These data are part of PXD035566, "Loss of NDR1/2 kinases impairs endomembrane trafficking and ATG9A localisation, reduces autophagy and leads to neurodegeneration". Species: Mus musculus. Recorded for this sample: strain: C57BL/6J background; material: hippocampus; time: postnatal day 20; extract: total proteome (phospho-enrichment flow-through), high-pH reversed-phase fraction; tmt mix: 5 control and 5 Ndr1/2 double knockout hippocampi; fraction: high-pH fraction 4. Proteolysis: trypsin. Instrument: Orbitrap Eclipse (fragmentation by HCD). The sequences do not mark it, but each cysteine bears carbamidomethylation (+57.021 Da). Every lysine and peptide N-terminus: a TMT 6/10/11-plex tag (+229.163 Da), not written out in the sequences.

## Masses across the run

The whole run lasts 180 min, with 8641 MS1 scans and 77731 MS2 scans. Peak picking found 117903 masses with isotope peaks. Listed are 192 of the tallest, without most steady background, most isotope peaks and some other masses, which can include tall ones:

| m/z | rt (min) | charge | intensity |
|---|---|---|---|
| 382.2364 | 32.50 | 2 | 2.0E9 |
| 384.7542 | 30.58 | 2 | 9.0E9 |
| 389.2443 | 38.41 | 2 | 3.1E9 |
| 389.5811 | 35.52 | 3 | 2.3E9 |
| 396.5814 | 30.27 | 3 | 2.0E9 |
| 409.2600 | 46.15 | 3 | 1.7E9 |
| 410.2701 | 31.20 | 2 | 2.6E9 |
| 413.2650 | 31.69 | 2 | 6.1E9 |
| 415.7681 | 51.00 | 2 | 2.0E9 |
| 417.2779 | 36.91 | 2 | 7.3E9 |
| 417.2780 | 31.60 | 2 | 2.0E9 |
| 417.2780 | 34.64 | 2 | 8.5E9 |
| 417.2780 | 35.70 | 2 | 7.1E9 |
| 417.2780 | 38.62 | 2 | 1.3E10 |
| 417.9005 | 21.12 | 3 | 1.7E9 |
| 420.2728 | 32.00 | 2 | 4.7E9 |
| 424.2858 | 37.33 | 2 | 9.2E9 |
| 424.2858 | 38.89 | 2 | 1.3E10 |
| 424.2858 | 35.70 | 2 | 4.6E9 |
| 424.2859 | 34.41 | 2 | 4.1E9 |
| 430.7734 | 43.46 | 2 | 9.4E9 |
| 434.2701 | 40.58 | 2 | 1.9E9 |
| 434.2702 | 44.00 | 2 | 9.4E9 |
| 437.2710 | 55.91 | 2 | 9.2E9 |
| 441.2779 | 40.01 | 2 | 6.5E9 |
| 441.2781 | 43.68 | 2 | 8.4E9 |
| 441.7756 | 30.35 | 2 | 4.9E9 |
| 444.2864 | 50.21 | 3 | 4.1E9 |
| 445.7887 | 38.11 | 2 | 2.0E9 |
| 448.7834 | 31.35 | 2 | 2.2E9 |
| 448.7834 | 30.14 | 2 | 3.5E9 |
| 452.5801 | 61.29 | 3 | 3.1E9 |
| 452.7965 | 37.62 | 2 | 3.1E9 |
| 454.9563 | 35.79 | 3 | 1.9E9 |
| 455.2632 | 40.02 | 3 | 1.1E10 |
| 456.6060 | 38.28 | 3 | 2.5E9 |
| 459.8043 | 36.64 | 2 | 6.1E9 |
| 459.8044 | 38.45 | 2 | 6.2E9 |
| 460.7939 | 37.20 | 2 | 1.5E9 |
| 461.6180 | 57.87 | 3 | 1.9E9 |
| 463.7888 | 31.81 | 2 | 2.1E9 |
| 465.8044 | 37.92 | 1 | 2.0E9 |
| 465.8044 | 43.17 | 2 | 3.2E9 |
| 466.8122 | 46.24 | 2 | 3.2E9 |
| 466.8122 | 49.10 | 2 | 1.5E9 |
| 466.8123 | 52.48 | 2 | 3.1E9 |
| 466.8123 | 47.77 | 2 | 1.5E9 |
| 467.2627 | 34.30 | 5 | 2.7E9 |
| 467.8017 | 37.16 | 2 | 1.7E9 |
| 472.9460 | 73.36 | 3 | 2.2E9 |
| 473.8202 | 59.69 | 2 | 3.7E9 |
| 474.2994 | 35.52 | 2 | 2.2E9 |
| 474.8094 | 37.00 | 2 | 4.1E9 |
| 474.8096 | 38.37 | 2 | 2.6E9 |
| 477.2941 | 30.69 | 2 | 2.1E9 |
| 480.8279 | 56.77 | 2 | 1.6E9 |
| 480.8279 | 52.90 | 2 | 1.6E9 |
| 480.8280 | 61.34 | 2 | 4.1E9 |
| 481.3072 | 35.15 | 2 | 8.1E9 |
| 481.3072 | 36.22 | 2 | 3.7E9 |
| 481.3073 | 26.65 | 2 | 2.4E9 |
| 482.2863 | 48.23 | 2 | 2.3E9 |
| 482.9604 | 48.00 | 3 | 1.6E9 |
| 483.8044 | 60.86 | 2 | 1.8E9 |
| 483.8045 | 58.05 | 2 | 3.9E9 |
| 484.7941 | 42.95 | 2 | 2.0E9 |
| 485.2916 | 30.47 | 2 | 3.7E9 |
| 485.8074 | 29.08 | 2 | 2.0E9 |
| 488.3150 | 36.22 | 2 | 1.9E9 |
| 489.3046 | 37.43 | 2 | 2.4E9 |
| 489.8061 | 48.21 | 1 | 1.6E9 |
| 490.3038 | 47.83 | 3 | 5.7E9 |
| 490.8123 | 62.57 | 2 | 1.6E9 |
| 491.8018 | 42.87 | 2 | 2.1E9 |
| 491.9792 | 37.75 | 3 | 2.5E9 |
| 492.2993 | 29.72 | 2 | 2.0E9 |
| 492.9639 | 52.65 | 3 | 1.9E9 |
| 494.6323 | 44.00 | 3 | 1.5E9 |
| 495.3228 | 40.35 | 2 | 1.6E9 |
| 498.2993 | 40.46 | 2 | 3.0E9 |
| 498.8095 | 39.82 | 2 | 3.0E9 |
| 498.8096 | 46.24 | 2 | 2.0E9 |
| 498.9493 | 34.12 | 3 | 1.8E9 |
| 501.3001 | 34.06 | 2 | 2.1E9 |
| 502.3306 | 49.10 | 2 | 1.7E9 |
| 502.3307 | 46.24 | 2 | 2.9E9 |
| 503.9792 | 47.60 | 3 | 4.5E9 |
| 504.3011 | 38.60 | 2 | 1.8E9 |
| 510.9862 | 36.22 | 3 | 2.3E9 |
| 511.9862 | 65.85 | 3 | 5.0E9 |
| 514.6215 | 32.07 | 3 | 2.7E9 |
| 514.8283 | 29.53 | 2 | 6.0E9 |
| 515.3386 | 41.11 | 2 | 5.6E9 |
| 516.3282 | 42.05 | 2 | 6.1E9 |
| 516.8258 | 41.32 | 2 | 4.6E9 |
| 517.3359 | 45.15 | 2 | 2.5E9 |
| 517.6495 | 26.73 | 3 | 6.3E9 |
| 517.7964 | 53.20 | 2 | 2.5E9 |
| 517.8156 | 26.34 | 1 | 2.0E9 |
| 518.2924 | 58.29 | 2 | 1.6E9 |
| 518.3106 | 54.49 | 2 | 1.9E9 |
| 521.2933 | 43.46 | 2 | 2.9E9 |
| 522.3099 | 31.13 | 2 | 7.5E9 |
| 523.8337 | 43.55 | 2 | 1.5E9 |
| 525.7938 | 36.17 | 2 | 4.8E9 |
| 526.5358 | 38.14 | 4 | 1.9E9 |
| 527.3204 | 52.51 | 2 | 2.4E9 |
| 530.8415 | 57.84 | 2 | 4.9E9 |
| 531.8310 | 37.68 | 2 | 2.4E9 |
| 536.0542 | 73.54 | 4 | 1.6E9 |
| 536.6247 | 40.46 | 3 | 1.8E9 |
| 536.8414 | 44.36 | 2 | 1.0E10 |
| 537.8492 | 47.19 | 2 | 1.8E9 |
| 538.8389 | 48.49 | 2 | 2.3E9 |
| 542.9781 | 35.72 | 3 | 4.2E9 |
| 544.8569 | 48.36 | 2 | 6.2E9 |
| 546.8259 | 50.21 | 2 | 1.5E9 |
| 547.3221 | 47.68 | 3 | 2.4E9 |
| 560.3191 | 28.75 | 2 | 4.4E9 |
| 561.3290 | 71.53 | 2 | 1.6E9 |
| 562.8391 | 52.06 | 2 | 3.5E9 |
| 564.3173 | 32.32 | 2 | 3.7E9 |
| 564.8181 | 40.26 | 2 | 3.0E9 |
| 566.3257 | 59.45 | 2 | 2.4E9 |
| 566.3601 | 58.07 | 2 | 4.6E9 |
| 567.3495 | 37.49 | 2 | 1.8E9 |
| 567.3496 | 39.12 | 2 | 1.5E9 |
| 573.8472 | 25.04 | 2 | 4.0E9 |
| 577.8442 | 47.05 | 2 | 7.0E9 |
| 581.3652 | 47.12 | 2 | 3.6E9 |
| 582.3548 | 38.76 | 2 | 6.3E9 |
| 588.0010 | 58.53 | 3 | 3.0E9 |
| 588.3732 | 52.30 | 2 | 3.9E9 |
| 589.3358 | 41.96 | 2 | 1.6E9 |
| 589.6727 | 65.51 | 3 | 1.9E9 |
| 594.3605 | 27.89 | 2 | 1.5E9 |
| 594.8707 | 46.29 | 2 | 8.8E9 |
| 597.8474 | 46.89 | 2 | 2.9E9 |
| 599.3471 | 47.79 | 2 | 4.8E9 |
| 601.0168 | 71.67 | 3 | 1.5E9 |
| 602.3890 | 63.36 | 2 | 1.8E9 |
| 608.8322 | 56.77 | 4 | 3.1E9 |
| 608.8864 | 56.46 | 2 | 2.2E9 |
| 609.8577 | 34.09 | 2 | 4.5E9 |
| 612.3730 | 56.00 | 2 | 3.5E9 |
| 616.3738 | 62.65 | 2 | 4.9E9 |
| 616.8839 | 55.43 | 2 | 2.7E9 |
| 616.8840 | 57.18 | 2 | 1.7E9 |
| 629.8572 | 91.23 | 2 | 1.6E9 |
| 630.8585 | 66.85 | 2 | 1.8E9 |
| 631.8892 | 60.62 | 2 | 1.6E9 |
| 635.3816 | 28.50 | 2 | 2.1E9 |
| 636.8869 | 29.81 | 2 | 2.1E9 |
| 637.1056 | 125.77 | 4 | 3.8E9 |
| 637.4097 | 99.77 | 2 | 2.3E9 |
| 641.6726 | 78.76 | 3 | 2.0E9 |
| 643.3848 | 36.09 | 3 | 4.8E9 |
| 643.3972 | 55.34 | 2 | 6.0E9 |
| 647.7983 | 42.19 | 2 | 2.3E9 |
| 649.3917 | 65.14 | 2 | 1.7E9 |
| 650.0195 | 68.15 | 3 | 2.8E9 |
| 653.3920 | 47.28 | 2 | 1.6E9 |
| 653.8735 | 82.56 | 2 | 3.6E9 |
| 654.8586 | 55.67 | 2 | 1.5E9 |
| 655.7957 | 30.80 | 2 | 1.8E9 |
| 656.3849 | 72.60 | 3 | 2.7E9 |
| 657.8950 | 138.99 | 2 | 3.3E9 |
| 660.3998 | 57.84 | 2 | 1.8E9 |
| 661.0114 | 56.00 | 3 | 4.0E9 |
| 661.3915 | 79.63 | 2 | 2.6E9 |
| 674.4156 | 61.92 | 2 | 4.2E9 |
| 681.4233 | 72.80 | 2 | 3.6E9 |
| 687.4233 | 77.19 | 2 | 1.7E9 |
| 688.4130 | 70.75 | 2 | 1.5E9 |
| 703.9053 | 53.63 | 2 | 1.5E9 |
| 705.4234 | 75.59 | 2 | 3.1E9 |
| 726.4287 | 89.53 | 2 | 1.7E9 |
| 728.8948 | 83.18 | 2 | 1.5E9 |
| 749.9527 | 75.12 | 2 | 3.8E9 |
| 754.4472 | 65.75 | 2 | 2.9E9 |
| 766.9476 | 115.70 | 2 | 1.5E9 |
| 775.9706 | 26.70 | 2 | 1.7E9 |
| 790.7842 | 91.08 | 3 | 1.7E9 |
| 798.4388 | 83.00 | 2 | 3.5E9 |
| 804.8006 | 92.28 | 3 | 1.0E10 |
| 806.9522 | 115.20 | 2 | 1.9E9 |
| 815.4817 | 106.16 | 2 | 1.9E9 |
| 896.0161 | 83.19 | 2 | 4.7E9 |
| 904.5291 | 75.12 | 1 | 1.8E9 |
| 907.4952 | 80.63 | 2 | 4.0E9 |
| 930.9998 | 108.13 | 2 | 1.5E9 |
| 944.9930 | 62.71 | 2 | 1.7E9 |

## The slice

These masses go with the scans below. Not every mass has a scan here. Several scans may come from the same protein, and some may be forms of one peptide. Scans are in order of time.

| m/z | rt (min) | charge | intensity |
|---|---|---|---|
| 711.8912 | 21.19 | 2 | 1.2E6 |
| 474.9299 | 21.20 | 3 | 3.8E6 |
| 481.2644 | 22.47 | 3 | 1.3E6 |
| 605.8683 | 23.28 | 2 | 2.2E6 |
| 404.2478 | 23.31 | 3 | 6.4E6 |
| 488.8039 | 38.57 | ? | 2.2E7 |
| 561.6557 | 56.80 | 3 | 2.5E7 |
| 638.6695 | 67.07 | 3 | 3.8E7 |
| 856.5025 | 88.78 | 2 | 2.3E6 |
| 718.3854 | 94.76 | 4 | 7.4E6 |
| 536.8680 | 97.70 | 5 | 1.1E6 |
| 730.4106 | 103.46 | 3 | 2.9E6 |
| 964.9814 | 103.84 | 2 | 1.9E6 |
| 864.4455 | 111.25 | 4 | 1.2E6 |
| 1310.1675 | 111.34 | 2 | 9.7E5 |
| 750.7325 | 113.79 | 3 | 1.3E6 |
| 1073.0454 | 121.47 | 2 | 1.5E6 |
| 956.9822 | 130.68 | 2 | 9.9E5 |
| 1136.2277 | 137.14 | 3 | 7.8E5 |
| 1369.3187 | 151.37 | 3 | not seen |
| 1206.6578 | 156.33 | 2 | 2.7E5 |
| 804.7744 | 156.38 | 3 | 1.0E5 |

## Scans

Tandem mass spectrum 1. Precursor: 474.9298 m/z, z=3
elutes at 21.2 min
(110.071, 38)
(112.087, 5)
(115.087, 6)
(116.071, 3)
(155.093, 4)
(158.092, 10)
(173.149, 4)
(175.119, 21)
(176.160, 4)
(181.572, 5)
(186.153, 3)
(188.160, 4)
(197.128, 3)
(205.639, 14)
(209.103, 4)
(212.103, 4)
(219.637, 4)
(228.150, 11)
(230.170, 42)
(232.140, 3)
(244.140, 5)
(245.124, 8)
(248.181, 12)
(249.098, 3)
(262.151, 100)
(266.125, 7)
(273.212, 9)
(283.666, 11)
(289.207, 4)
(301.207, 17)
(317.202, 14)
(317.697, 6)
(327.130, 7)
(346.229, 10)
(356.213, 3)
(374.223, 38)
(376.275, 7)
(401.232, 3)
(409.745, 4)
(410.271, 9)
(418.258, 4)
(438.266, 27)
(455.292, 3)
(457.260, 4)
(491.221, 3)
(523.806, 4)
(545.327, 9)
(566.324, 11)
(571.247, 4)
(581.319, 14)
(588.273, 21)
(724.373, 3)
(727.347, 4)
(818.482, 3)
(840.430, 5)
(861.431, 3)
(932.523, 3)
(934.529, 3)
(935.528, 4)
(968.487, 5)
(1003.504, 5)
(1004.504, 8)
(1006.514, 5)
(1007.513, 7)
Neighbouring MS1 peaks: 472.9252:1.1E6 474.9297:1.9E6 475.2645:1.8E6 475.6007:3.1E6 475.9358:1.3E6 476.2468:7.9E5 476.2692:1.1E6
Fragment assignments:
y1 175.119
y2 262.151
y4 491.221
y5 588.273
b1 301.207
b2 438.266
b2++ 219.637
b3 566.324
b3++ 283.666
b5++ 418.258
b7++ 523.806
b8++ 581.319
y1-NH3 158.092
y2-H2O 244.140
y2-NH3 245.124
y5-NH3 571.247
y6-NH3 727.347
y7-NH3 840.430
y8-NH3 968.487
b5-NH3 818.482
b5-NH3++ 409.745
a1 273.212
a2 410.271
PN internal 212.103
HQ internal 266.125
PND internal 327.130
H immonium 110.071
R-NH3 immonium 112.087
whole tag 230.170
Assignment: AHQLRPNDSR - firm
From: Cell division cycle protein 23 homolog (Cdc23, Q8BGZ4)

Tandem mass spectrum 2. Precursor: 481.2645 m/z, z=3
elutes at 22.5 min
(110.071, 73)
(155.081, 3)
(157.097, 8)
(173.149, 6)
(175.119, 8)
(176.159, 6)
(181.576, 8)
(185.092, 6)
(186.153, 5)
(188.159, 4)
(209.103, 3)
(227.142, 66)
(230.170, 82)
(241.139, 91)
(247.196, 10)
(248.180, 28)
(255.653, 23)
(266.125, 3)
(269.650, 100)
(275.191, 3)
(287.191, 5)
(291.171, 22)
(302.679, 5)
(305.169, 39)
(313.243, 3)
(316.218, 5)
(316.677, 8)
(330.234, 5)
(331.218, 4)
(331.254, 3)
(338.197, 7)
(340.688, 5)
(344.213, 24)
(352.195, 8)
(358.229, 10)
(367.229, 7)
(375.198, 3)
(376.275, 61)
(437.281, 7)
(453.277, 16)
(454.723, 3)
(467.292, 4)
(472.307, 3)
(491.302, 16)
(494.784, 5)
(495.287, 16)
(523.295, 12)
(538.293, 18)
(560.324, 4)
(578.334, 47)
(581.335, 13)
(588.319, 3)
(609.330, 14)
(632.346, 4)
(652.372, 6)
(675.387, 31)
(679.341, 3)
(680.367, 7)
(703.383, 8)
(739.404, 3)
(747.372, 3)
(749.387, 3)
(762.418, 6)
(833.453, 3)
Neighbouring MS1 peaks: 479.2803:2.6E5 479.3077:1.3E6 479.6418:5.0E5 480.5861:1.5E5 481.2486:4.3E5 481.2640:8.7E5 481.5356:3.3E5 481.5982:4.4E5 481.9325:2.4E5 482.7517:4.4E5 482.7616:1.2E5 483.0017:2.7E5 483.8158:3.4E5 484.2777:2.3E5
Fragment assignments:
y1 376.275
y2 491.302
y3 578.334
y4 675.387
y4++ 338.197
y5 762.418
y6 833.453
b1 287.191
b2 344.213
b3++ 241.139
b4 538.293
b4++ 269.650
b5 609.330
b5++ 305.169
b6 680.367
b6++ 340.688
y3-H2O 560.324
b7-H2O 749.387
b7-H2O++ 375.198
a2 316.218
a3 453.277
a5 581.335
a6 652.372
SP-CO internal 157.097
SP internal 185.092
HGA internal 266.125
H immonium 110.071
whole tag 230.170
Assignment: GGHGAASPSDK - firm
From: Cytoskeleton-associated protein 4 (Ckap4, Q8BMK4)

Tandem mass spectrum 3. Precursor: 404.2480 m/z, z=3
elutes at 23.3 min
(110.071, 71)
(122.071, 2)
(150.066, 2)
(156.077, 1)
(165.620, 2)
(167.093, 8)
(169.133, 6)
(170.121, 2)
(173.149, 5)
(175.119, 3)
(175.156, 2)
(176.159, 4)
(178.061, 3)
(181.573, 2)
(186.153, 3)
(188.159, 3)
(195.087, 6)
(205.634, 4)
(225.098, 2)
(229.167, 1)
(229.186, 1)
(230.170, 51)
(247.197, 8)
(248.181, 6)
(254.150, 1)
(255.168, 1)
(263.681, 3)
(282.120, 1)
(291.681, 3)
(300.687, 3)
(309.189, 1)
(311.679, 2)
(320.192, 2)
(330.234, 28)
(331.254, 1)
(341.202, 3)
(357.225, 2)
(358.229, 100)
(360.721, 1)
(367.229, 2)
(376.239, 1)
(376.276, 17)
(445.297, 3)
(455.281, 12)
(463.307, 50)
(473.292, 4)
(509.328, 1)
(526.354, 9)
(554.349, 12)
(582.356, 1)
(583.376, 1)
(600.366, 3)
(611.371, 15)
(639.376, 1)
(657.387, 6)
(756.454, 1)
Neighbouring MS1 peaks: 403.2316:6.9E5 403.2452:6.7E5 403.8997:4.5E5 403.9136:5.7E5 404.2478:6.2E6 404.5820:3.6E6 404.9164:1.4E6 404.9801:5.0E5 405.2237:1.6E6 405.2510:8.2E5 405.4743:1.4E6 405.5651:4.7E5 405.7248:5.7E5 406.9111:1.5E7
Fragment assignments:
y1 376.276
y2 463.307
y3 600.366
y3++ 300.687
y4 657.387
y5 756.454
b1 358.229
b2 455.281
b3 554.349
b4 611.371
y2-H2O 445.297
y3-H2O 582.356
y3-H2O++ 291.681
y4-H2O 639.376
y4-H2O++ 320.192
a1 330.234
a3 526.354
a4 583.376
GH-CO internal 167.093
GH internal 195.087
HS internal 225.098
PVG internal 254.150
GHS internal 282.120
H immonium 110.071
whole tag 230.170
Assignment: QPVGHSK - firm
From: ATP synthase mitochondrial F1 complex assembly factor 1 (Atpaf1, Q811I0)

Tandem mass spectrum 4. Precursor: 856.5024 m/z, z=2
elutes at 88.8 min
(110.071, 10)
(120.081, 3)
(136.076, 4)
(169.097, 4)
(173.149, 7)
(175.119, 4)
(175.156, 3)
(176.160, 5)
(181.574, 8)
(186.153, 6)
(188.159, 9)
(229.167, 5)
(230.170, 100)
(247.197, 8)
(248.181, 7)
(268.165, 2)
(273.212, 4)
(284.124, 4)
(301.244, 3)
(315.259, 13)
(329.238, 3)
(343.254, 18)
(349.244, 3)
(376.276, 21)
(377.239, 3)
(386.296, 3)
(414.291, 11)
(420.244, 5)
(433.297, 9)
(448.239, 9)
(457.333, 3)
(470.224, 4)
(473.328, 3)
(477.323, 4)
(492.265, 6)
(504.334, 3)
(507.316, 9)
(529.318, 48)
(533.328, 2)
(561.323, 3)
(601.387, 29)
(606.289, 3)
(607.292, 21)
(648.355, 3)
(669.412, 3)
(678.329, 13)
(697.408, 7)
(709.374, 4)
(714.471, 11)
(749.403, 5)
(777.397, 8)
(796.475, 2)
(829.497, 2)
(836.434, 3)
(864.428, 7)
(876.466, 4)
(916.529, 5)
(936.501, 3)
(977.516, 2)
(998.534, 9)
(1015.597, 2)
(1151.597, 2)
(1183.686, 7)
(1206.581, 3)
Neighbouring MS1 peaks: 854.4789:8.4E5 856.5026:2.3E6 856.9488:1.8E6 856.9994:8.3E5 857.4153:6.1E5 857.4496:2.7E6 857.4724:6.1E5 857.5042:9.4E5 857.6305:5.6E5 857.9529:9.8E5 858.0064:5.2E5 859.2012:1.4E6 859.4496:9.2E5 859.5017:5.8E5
Fragment assignments:
y1 376.276
y2 433.297
y3 504.334
y4 601.387
y5 714.471
y6 829.497
y7 916.529
y8 1015.597
y10 1183.686
b1 343.254
b2 414.291
b3 529.318
b5 697.408
b6 796.475
b8 998.534
a1 315.259
a2 386.296
a5 669.412
PAV internal 268.165
ADP internal 284.124
PAVSD internal 470.224
whole tag 230.170
Assignment: LADPAVSDLPAGK - firm
From: Zinc finger protein 346 (Znf346, Q9R0B7)
Likely interfering peptide: FDDAVVQSDMK, charge 2, m/z 856.95; its peaks: b2 492.265, y2 507.316, b3 607.292, b4 678.329, y4 709.374, b5 777.397, b6 876.466, y6 936.501, b9 1206.581

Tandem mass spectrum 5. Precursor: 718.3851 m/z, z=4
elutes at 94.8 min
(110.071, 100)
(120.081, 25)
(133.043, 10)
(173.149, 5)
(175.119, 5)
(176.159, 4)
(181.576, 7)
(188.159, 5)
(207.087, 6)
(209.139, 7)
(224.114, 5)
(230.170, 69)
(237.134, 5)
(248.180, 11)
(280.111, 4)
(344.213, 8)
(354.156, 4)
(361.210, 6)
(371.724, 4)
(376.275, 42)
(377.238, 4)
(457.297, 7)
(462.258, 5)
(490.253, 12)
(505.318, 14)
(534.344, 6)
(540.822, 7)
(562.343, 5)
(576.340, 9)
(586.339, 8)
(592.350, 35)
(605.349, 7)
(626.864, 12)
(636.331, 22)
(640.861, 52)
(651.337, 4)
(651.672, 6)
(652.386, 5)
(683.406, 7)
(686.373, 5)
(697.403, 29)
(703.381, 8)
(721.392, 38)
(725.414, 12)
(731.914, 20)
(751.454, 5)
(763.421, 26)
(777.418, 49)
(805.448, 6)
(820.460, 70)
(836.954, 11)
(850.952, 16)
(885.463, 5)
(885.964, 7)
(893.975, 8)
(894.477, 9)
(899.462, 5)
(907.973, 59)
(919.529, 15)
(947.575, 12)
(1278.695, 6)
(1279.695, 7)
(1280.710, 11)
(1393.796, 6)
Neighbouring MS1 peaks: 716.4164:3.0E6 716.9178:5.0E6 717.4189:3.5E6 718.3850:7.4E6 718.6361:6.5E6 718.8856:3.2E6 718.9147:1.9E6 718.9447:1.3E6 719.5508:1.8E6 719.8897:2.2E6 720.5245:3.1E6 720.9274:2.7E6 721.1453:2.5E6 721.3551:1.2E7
Fragment assignments:
y1 376.275
y2 505.318
y3 592.350
y4 721.392
y5 820.460
y6 919.529
b1 344.213
b2 457.297
b3 586.339
b4++ 371.724
b7++ 540.822
b8++ 576.340
b9 1280.710
b9++ 640.861
b10 1393.796
b10++ 697.403
b11++ 777.418
b12++ 850.952
b13++ 907.973
b14+++ 651.337
y4-H2O 703.381
b4-NH3 725.414
b13-NH3++ 899.462
HV-CO internal 209.139
HV internal 237.134
H immonium 110.071
F immonium 120.081
C(cam) immonium 133.043
whole tag 230.170
b14+++ isotope 651.672
Assignment: NLERPLQAELCFNHVVESEK - firm
From: Tetratricopeptide repeat protein 39B (Ttc39b, Q8BYY4)

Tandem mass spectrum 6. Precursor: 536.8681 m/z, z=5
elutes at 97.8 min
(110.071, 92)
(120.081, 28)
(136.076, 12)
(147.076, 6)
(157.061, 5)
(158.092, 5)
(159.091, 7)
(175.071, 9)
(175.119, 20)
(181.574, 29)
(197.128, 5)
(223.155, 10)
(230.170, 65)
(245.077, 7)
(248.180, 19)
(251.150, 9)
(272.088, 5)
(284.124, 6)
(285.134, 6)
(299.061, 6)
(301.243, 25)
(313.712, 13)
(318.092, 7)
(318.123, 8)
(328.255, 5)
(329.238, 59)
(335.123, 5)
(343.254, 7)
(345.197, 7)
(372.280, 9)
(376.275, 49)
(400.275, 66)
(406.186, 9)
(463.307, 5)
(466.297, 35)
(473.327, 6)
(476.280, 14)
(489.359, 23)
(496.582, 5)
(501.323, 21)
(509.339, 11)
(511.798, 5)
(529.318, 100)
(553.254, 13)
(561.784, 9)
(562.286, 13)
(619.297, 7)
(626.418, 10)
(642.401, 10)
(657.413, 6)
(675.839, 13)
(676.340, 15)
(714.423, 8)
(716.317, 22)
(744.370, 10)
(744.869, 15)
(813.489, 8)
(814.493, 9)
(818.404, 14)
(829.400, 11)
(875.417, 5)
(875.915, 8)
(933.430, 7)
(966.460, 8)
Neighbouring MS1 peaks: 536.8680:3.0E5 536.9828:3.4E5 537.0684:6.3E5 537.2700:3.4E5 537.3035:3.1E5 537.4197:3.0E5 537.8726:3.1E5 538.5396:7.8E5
Fragment assignments:
y1 175.119
y3 406.186
y4 553.254
y5 716.317
y6 829.400
y7 966.460
y8++ 561.784
y9++ 619.297
y10++ 675.839
y11++ 744.370
y11+++ 496.582
y13++ 875.417
b1 329.238
b2 400.275
b3 529.318
b4 642.401
y1-NH3 158.092
y2-NH3 318.123
a1 301.243
a2 372.280
a3 501.323
SS-CO internal 147.076
SS-H2O internal 157.061
SS internal 175.071
HL-CO internal 223.155
HL internal 251.150
FH internal 285.134
SDD internal 318.092
H immonium 110.071
F immonium 120.081
Y immonium 136.076
whole tag 230.170
y10++ isotope 676.340
y11++ isotope 744.869
y13++ isotope 875.915
Assignment: VAELSSDDFHLDRHLYFACR - firm
From: Golgi apparatus protein 1 (Glg1, Q61543)

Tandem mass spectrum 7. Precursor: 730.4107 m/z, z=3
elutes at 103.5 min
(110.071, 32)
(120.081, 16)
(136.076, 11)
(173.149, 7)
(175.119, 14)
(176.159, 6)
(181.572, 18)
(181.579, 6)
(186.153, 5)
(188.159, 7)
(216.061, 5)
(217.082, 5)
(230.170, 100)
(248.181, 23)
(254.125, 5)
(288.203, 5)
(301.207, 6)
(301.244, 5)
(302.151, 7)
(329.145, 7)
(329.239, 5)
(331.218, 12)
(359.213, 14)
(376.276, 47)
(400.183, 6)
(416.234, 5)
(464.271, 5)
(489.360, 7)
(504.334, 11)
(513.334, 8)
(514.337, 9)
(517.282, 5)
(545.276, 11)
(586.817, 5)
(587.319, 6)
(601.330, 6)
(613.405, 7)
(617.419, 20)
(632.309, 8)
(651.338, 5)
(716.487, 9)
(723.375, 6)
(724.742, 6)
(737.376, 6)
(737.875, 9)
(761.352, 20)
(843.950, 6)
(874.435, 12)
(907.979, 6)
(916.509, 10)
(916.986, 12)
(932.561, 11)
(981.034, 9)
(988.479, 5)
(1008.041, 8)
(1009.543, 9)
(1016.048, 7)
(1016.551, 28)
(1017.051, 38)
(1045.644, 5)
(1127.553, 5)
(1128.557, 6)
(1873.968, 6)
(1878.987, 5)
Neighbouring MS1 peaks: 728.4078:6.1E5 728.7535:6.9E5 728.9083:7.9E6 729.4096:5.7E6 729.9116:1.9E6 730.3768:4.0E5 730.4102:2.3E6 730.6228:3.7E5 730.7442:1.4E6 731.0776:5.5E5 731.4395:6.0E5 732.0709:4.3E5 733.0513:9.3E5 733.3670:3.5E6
Fragment assignments:
y1 376.276
y2 504.334
y3 617.419
y4 716.487
y6 932.561
y7 1045.644
b1 359.213
b2 416.234
b3 545.276
b4 632.309
b5 761.352
b6 874.435
b7 988.479
b11++ 737.376
b8-NH3 1127.553
a1 331.218
a3 517.282
parent-NH3+++ 724.742
whole tag 230.170
b11++ isotope 737.875
b8-NH3 isotope 1128.557
Assignment: EGESELNRISEVLQK - firm
From: Cytoskeleton-associated protein 4 (Ckap4, Q8BMK4)

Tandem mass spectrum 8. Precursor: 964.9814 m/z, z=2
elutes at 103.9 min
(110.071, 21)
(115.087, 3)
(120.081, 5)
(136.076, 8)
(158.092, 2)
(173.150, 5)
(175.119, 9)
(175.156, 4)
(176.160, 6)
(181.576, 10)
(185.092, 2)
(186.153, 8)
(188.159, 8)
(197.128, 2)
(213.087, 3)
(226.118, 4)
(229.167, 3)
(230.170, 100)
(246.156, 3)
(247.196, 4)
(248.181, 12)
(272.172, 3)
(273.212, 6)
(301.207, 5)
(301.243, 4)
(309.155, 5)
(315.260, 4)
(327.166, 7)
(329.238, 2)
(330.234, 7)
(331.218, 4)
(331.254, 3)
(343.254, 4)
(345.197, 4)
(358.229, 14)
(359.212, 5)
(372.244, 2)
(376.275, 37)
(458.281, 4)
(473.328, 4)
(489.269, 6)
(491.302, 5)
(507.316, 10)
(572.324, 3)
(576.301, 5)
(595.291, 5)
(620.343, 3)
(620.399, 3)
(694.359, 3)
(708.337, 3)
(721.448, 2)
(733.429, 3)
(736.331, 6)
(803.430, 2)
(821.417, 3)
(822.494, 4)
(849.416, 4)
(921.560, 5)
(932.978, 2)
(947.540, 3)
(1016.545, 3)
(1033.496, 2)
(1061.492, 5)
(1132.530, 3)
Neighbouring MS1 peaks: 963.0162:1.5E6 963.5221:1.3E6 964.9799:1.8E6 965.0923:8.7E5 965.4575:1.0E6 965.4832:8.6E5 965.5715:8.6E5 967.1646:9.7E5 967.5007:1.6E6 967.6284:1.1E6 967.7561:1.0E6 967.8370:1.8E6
Fragment assignments:
y1 376.275
y2 491.302
y3 620.343
y4 733.429
b1 358.229
b2 489.269
b3 576.301
b4 736.331
b5 849.416
y7-CH4SO 1016.545
b7-CH4SO 1061.492
b8-CH4SO 1132.530
a1 330.234
a4 708.337
a5 821.417
parent-CH4SO++ 932.978
whole tag 230.170
Assignment: QMSCLM[Oxidation]EALEDK - firm
From: Golgi apparatus protein 1 (Glg1, Q61543)

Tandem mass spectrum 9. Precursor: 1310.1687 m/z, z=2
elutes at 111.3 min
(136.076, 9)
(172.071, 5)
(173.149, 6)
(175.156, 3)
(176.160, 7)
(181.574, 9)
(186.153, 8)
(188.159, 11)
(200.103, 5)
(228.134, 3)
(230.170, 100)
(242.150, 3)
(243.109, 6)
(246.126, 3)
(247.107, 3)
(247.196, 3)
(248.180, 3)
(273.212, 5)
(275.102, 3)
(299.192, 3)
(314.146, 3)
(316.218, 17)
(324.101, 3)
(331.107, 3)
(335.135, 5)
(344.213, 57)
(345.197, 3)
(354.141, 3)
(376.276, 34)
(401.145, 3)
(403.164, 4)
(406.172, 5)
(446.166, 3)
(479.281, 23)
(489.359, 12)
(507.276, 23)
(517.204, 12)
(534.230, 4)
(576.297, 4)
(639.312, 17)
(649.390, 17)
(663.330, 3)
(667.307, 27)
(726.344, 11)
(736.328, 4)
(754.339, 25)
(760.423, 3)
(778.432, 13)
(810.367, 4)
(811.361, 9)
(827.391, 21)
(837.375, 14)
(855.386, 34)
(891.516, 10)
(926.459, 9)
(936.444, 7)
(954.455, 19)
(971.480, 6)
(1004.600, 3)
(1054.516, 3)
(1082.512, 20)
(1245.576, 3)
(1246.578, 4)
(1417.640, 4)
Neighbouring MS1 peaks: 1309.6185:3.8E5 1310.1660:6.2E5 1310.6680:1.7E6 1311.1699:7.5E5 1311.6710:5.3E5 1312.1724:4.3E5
Fragment assignments:
y1 376.276
y2 489.359
y3 649.390
y4 778.432
y5 891.516
y6 1004.600
b1 344.213
b2 507.276
b3 667.307
b4 754.339
b5 855.386
b6 954.455
b7 1082.512
b8 1245.576
y4-H2O 760.423
b4-H2O 736.328
b5-H2O 837.375
b6-H2O 936.444
a1 316.218
a2 479.281
a3 639.312
a4 726.344
a5 827.391
a6 926.459
a7 1054.516
GN internal 172.071
AQ internal 200.103
VQ internal 228.134
QI internal 242.150
GNA internal 243.109
NAQ internal 314.146
YC internal 324.101
YGN internal 335.135
IEC internal 403.164
YGNA internal 406.172
Y immonium 136.076
whole tag 230.170
b8 isotope 1246.578
Assignment: NYCSTVQYGNAQIIECLK - firm
From: Golgi apparatus protein 1 (Glg1, Q61543)

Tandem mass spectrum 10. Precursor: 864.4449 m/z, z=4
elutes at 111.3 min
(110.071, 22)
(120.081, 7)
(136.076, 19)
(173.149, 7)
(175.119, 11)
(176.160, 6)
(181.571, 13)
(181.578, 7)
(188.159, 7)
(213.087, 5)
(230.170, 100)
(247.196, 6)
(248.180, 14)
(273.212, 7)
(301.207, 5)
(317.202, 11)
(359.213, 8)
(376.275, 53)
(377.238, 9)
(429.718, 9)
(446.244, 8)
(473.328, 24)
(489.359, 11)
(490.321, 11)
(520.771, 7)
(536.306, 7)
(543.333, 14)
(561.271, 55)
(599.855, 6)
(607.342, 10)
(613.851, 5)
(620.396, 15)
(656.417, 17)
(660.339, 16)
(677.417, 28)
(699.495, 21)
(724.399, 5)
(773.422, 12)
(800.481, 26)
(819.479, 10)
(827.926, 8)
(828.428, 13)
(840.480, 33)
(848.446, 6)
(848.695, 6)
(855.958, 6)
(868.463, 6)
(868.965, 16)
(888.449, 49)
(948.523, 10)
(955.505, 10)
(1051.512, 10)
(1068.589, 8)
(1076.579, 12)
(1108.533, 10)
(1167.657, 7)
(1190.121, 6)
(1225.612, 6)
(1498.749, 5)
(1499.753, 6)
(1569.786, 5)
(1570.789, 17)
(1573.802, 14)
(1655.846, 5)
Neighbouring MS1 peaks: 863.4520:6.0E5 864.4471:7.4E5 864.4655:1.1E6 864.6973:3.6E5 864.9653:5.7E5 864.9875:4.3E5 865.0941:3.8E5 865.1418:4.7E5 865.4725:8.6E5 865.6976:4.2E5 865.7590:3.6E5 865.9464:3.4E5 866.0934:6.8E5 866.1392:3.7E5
Fragment assignments:
y1 376.275
y2 536.306
y3 607.342
y12++ 868.463
b8++ 613.851
Y immonium 136.076
whole tag 230.170
y12++ isotope 868.965
Assignment: QLRVEELEM[Oxidation]TEDIRLEPDLYEACK at M+1 - tentative
From: Golgi apparatus protein 1 (Glg1, Q61543), if the peptide is right

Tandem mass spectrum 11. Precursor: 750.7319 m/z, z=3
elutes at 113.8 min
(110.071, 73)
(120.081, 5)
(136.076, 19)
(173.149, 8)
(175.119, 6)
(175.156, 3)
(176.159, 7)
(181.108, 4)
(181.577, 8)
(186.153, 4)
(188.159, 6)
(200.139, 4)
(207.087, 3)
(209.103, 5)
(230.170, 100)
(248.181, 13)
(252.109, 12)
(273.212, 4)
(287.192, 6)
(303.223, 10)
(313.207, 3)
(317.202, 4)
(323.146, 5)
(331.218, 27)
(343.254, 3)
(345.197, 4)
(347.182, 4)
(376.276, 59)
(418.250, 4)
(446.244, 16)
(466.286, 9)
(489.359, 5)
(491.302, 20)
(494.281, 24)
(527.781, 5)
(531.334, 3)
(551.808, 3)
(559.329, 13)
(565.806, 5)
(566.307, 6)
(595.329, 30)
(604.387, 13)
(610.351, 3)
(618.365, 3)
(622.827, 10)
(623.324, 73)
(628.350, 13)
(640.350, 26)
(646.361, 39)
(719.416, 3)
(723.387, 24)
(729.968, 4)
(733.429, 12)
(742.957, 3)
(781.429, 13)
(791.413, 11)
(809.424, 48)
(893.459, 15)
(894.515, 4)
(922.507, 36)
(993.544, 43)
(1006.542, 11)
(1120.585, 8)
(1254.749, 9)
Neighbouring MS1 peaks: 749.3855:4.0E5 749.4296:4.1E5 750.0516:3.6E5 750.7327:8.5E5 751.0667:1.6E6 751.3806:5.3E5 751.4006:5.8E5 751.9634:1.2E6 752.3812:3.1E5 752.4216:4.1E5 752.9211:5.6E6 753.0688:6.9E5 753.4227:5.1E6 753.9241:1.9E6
Fragment assignments:
y1 376.276
y2 491.302
y3 604.387
y4 733.429
y5 893.459
y6 1006.542
y7 1120.585
b1 317.202
b2 446.244
b3 559.329
b4 646.361
b5 809.424
b6 922.507
b7 993.544
b8++ 565.806
b9++ 622.827
b4-H2O 628.350
b5-H2O 791.413
a2 418.250
a3 531.334
a4 618.365
a5 781.429
a6 894.515
AH-CO internal 181.108
AH internal 209.103
HN internal 252.109
AHN internal 323.146
H immonium 110.071
Y immonium 136.076
whole tag 230.170
b8++ isotope 566.307
Assignment: SELSYLAHNLCEIDK - firm
From: Cell division cycle protein 23 homolog (Cdc23, Q8BGZ4)

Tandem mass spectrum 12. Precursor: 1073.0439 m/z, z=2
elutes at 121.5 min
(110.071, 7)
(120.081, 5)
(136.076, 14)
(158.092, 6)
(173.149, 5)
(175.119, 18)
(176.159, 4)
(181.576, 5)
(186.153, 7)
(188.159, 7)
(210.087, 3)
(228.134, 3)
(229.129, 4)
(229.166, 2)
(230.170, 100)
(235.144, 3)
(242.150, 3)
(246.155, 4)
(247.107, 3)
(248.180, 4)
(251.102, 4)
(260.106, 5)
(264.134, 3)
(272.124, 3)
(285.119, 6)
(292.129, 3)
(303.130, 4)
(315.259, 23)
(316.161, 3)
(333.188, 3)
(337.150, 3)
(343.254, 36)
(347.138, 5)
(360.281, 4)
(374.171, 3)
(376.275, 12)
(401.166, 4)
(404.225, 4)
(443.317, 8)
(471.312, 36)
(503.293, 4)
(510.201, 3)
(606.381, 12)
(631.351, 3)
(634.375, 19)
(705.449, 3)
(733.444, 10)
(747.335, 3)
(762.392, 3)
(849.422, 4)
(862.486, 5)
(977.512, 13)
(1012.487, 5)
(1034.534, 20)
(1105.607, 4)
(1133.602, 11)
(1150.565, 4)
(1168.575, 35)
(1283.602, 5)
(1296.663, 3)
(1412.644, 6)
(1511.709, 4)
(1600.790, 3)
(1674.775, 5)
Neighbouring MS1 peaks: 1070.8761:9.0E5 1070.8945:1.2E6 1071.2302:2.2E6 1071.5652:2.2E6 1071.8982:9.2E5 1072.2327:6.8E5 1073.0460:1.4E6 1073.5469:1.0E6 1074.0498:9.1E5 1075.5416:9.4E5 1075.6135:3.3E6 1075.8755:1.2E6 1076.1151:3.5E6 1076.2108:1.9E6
Fragment assignments:
y1 175.119
y2 246.155
y3 333.188
y4 404.225
y5 503.293
y6 631.351
y7 762.392
y8 849.422
y9 1012.487
y11 1168.575
y12 1283.602
y13 1412.644
y14 1511.709
y15 1674.775
b1 343.254
b2 471.312
b3 634.375
b4 733.444
b5 862.486
b6 977.512
b7 1034.534
b8 1133.602
b9 1296.663
y1-NH3 158.092
y2-NH3 229.129
y3-NH3 316.161
y11-H2O 1150.565
a1 315.259
a2 443.317
a3 606.381
a4 705.449
a8 1105.607
QV internal 228.134
YS internal 251.102
MQ internal 260.106
QY-CO internal 264.134
DGV internal 272.124
QY internal 292.129
SMQ internal 347.138
VEDG internal 401.166
YSMQ internal 510.201
Y immonium 136.076
whole tag 230.170
Assignment: LQYVEDGVYSMQVASAR - firm
From: Cytoskeleton-associated protein 4 (Ckap4, Q8BMK4)

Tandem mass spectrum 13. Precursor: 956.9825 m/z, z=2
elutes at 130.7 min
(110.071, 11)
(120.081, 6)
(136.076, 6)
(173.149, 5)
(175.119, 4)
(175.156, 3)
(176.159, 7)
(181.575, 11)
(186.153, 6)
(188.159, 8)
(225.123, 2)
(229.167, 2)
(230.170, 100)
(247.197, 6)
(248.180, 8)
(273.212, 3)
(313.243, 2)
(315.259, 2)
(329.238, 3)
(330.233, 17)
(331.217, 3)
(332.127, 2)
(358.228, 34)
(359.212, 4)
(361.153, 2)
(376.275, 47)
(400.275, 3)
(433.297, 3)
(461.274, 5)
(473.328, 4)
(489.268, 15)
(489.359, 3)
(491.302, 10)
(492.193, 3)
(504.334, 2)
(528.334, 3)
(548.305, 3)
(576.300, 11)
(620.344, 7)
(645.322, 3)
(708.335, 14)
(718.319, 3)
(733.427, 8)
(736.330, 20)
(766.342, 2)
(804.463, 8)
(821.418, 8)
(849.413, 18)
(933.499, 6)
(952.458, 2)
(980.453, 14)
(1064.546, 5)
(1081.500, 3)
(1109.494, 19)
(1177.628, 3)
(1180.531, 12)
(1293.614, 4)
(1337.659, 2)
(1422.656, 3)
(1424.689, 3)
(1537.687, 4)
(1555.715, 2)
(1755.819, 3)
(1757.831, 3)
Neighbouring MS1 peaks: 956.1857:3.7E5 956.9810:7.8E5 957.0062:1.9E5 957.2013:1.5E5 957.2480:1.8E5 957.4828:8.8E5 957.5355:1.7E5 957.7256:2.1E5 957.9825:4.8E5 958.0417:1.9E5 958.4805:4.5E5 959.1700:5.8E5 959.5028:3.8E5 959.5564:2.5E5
Relative to scan 8, the neutral mass is about 16.00 Da lighter. Shared peaks include scan 8's b2, b3, b4, b5, y1, y2, y3 and y4.
Fragment assignments:
y1 376.275
y2 491.302
y3 620.344
y4 733.427
y5 804.463
y6 933.499
y7 1064.546
y8 1177.628
y9 1337.659
y10 1424.689
b1 358.228
b2 489.268
b3 576.300
b4 736.330
b5 849.413
b6 980.453
b7 1109.494
b8 1180.531
b9 1293.614
b10 1422.656
b11 1537.687
b4-H2O 718.319
a1 330.233
a2 461.274
a3 548.305
a4 708.335
a5 821.418
a6 952.458
a7 1081.500
MEA internal 332.127
SCL internal 361.153
MSCL internal 492.193
whole tag 230.170
Assignment: QMSCLMEALEDK - firm
From: Golgi apparatus protein 1 (Glg1, Q61543)

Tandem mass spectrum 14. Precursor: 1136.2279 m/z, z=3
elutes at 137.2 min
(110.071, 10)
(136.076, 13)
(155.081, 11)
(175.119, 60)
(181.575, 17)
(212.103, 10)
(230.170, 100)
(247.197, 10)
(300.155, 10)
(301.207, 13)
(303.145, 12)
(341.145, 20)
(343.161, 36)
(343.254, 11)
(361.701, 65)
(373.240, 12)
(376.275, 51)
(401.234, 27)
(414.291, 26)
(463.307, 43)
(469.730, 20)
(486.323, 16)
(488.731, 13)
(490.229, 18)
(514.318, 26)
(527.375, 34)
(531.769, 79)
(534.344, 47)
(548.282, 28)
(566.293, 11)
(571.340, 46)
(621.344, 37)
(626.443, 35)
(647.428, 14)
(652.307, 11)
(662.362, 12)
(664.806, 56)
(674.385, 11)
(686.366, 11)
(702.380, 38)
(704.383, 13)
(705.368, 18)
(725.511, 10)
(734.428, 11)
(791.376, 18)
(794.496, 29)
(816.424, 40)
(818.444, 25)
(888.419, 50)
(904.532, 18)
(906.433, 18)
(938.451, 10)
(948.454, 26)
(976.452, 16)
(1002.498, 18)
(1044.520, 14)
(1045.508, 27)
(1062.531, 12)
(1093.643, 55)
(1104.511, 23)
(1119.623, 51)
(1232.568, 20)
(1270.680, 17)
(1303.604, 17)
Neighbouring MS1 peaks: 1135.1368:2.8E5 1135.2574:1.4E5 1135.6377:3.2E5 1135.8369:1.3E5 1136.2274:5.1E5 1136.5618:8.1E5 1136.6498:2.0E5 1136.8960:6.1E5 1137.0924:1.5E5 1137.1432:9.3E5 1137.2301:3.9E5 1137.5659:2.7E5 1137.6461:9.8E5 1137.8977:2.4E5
Fragment assignments:
y1 175.119
y5++ 361.701
y9 1062.531
y9++ 531.769
b2 401.234
b3 514.318
b4 571.340
b5 702.380
b6 816.424
b7 976.452
b8 1104.511
b9 1232.568
b10 1303.604
y5-H2O 704.383
y5-NH3 705.368
y8-NH3 948.454
y9-H2O 1044.520
y9-NH3 1045.508
a2 373.240
a3 486.323
a5 674.385
DPGA internal 341.145
DYRI internal 548.282
Y immonium 136.076
whole tag 230.170
Assignment: GNLGMNCQQALQTLIQETDPGADYRIDR - good
From: Golgi apparatus protein 1 (Glg1, Q61543)
Likely interfering peptide: ALIVVPYAEGVIPDETK, charge 2, m/z 1136.66; its peaks: y1 376.275, b2 414.291, b3 527.375, b4 626.443, b5 725.511, y5 818.444

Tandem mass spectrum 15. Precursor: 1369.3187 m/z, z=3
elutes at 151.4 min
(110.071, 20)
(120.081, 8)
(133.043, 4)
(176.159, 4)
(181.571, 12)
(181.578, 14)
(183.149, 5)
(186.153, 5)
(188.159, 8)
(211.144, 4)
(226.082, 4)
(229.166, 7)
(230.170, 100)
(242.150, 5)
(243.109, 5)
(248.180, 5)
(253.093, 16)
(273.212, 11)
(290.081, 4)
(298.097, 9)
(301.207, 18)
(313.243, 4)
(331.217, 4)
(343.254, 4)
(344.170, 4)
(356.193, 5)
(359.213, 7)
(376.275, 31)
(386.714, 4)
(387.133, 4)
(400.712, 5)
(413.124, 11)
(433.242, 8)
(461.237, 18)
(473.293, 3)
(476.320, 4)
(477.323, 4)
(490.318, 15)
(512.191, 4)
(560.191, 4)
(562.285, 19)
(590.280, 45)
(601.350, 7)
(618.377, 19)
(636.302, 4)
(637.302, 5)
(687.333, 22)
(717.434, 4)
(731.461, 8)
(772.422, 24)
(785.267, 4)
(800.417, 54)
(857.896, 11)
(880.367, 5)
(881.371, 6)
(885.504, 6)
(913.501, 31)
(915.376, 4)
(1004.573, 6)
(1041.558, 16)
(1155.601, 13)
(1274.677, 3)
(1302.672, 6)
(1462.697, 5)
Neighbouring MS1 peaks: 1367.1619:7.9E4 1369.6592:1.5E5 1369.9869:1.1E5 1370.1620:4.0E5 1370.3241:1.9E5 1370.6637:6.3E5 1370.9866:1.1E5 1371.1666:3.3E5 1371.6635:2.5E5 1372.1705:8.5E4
Fragment assignments:
y1 376.275
y2 490.318
y3 618.377
y4 731.461
y6 1004.573
b1 301.207
b2 461.237
b3 590.280
b4 687.333
b5 800.417
b6 913.501
b7 1041.558
b8 1155.601
b9 1302.672
b10 1462.697
b12++ 857.896
y2-NH3 473.293
y3-NH3 601.350
a1 273.212
a2 433.242
a3 562.285
a5 772.422
a6 885.504
a9 1274.677
PI-CO internal 183.149
PI internal 211.144
IQ internal 242.150
QN internal 243.109
HD internal 253.093
CE internal 290.081
CH internal 298.097
IQN internal 356.193
CEP internal 387.133
CHD internal 413.124
CHDV internal 512.191
FCHD internal 560.191
H immonium 110.071
F immonium 120.081
C(cam) immonium 133.043
whole tag 230.170
Assignment: ACEPIIQNFCHDVADNQIDSGDLMECLIQNK - firm
From: Golgi apparatus protein 1 (Glg1, Q61543)

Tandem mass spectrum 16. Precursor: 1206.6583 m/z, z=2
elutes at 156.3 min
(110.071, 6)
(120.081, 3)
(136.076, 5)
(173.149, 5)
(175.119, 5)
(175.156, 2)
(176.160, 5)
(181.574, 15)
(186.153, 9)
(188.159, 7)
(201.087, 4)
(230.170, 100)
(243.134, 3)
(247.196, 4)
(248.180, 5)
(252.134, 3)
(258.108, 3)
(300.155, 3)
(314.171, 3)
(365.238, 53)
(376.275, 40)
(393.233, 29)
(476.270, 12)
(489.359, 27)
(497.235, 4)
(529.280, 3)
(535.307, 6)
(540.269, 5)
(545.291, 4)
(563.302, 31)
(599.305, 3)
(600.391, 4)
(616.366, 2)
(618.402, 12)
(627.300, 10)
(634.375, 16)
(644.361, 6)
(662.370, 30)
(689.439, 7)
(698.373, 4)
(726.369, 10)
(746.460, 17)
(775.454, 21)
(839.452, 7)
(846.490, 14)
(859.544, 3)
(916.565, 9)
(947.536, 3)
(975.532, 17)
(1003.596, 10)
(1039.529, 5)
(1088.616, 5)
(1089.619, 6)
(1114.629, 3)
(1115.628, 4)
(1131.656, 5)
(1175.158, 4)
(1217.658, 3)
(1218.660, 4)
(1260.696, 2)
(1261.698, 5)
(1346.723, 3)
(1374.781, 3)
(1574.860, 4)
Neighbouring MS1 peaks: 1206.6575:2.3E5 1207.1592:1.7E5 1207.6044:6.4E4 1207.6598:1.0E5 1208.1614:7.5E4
Fragment assignments:
y1 376.275
y2 489.359
y3 618.402
y4 689.439
y5 746.460
y6 859.544
y7 916.565
y8 1003.596
y9 1131.656
y10 1260.696
b1 393.233
b2 540.269
b3 627.300
b4 726.369
b5 839.452
b7 1039.529
y3-H2O 600.391
y9-NH3 1114.629
b2-CH4SO 476.270
b3-CH4SO 563.302
b4-CH4SO 662.370
b5-CH4SO 775.454
b6-CH4SO 846.490
b7-CH4SO 975.532
b8-CH4SO 1088.616
b9-CH4SO 1217.658
a1 365.238
a3 599.305
a4 698.373
AE internal 201.087
EL internal 243.134
EQ internal 258.108
IAE internal 314.171
Y immonium 136.076
whole tag 230.170
b8-CH4SO isotope 1089.619
y9-NH3 isotope 1115.628
b9-CH4SO isotope 1218.660
Assignment: YM[Oxidation]SVIAELEQSGLGAELK - firm
From: ATP synthase mitochondrial F1 complex assembly factor 1 (Atpaf1, Q811I0)

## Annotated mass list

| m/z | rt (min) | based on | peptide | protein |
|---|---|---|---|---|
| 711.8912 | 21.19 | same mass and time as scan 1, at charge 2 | AHQLRPNDSR | Cdc23 |
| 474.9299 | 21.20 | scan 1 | AHQLRPNDSR | Cdc23 |
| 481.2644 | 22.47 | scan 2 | GGHGAASPSDK | Ckap4 |
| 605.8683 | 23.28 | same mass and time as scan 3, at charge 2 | QPVGHSK | Atpaf1 |
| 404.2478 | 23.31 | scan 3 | QPVGHSK | Atpaf1 |
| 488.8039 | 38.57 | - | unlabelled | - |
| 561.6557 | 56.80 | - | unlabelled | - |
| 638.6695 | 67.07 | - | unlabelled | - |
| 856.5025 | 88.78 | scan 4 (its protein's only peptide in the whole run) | LADPAVSDLPAGK | Znf346 (rests on one peptide) |
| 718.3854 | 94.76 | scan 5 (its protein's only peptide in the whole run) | NLERPLQAELCFNHVVESEK | Ttc39b (rests on one peptide) |
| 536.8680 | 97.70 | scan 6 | VAELSSDDFHLDRHLYFACR | Glg1 |
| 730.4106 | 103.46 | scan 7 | EGESELNRISEVLQK | Ckap4 |
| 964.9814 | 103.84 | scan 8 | QMSCLM[Oxidation]EALEDK | Glg1 |
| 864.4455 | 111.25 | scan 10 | QLRVEELEM[Oxidation]TEDIRLEPDLYEACK at M+1 (uncertain) | Glg1, if the peptide is right |
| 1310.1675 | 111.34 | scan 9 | NYCSTVQYGNAQIIECLK | Glg1 |
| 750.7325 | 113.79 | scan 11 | SELSYLAHNLCEIDK | Cdc23 |
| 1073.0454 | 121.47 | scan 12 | LQYVEDGVYSMQVASAR | Ckap4 |
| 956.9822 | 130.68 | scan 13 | QMSCLMEALEDK | Glg1 |
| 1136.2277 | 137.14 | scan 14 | GNLGMNCQQALQTLIQETDPGADYRIDR | Glg1 |
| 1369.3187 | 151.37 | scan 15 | ACEPIIQNFCHDVADNQIDSGDLMECLIQNK | Glg1 |
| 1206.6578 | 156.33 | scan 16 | YM[Oxidation]SVIAELEQSGLGAELK | Atpaf1 |
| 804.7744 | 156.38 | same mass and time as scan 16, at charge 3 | YM[Oxidation]SVIAELEQSGLGAELK | Atpaf1 |

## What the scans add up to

- Scans 1 and 11: 2 peptides of Cell division cycle protein 23 homolog (Cdc23, Q8BGZ4). These scans cover residues 314-328 and 425-434 of its 597 residues.
- Scans 2, 7 and 12: 3 peptides of Cytoskeleton-associated protein 4 (Ckap4, Q8BMK4). These scans cover residues 11-21, 171-185 and 393-409 of its 575 residues.
- Scans 3 and 16: 2 peptides of ATP synthase mitochondrial F1 complex assembly factor 1 (Atpaf1, Q811I0). These scans cover residues 104-110 and 299-316 of its 324 residues.
- Scans 6, 8, 9, 13, 14 and 15: 5 peptides of Golgi apparatus protein 1 (Glg1, Q61543). These scans cover residues 294-313, 470-497, 691-721, 828-845 and 1085-1096 of its 1175 residues. Scan 10 may belong here too.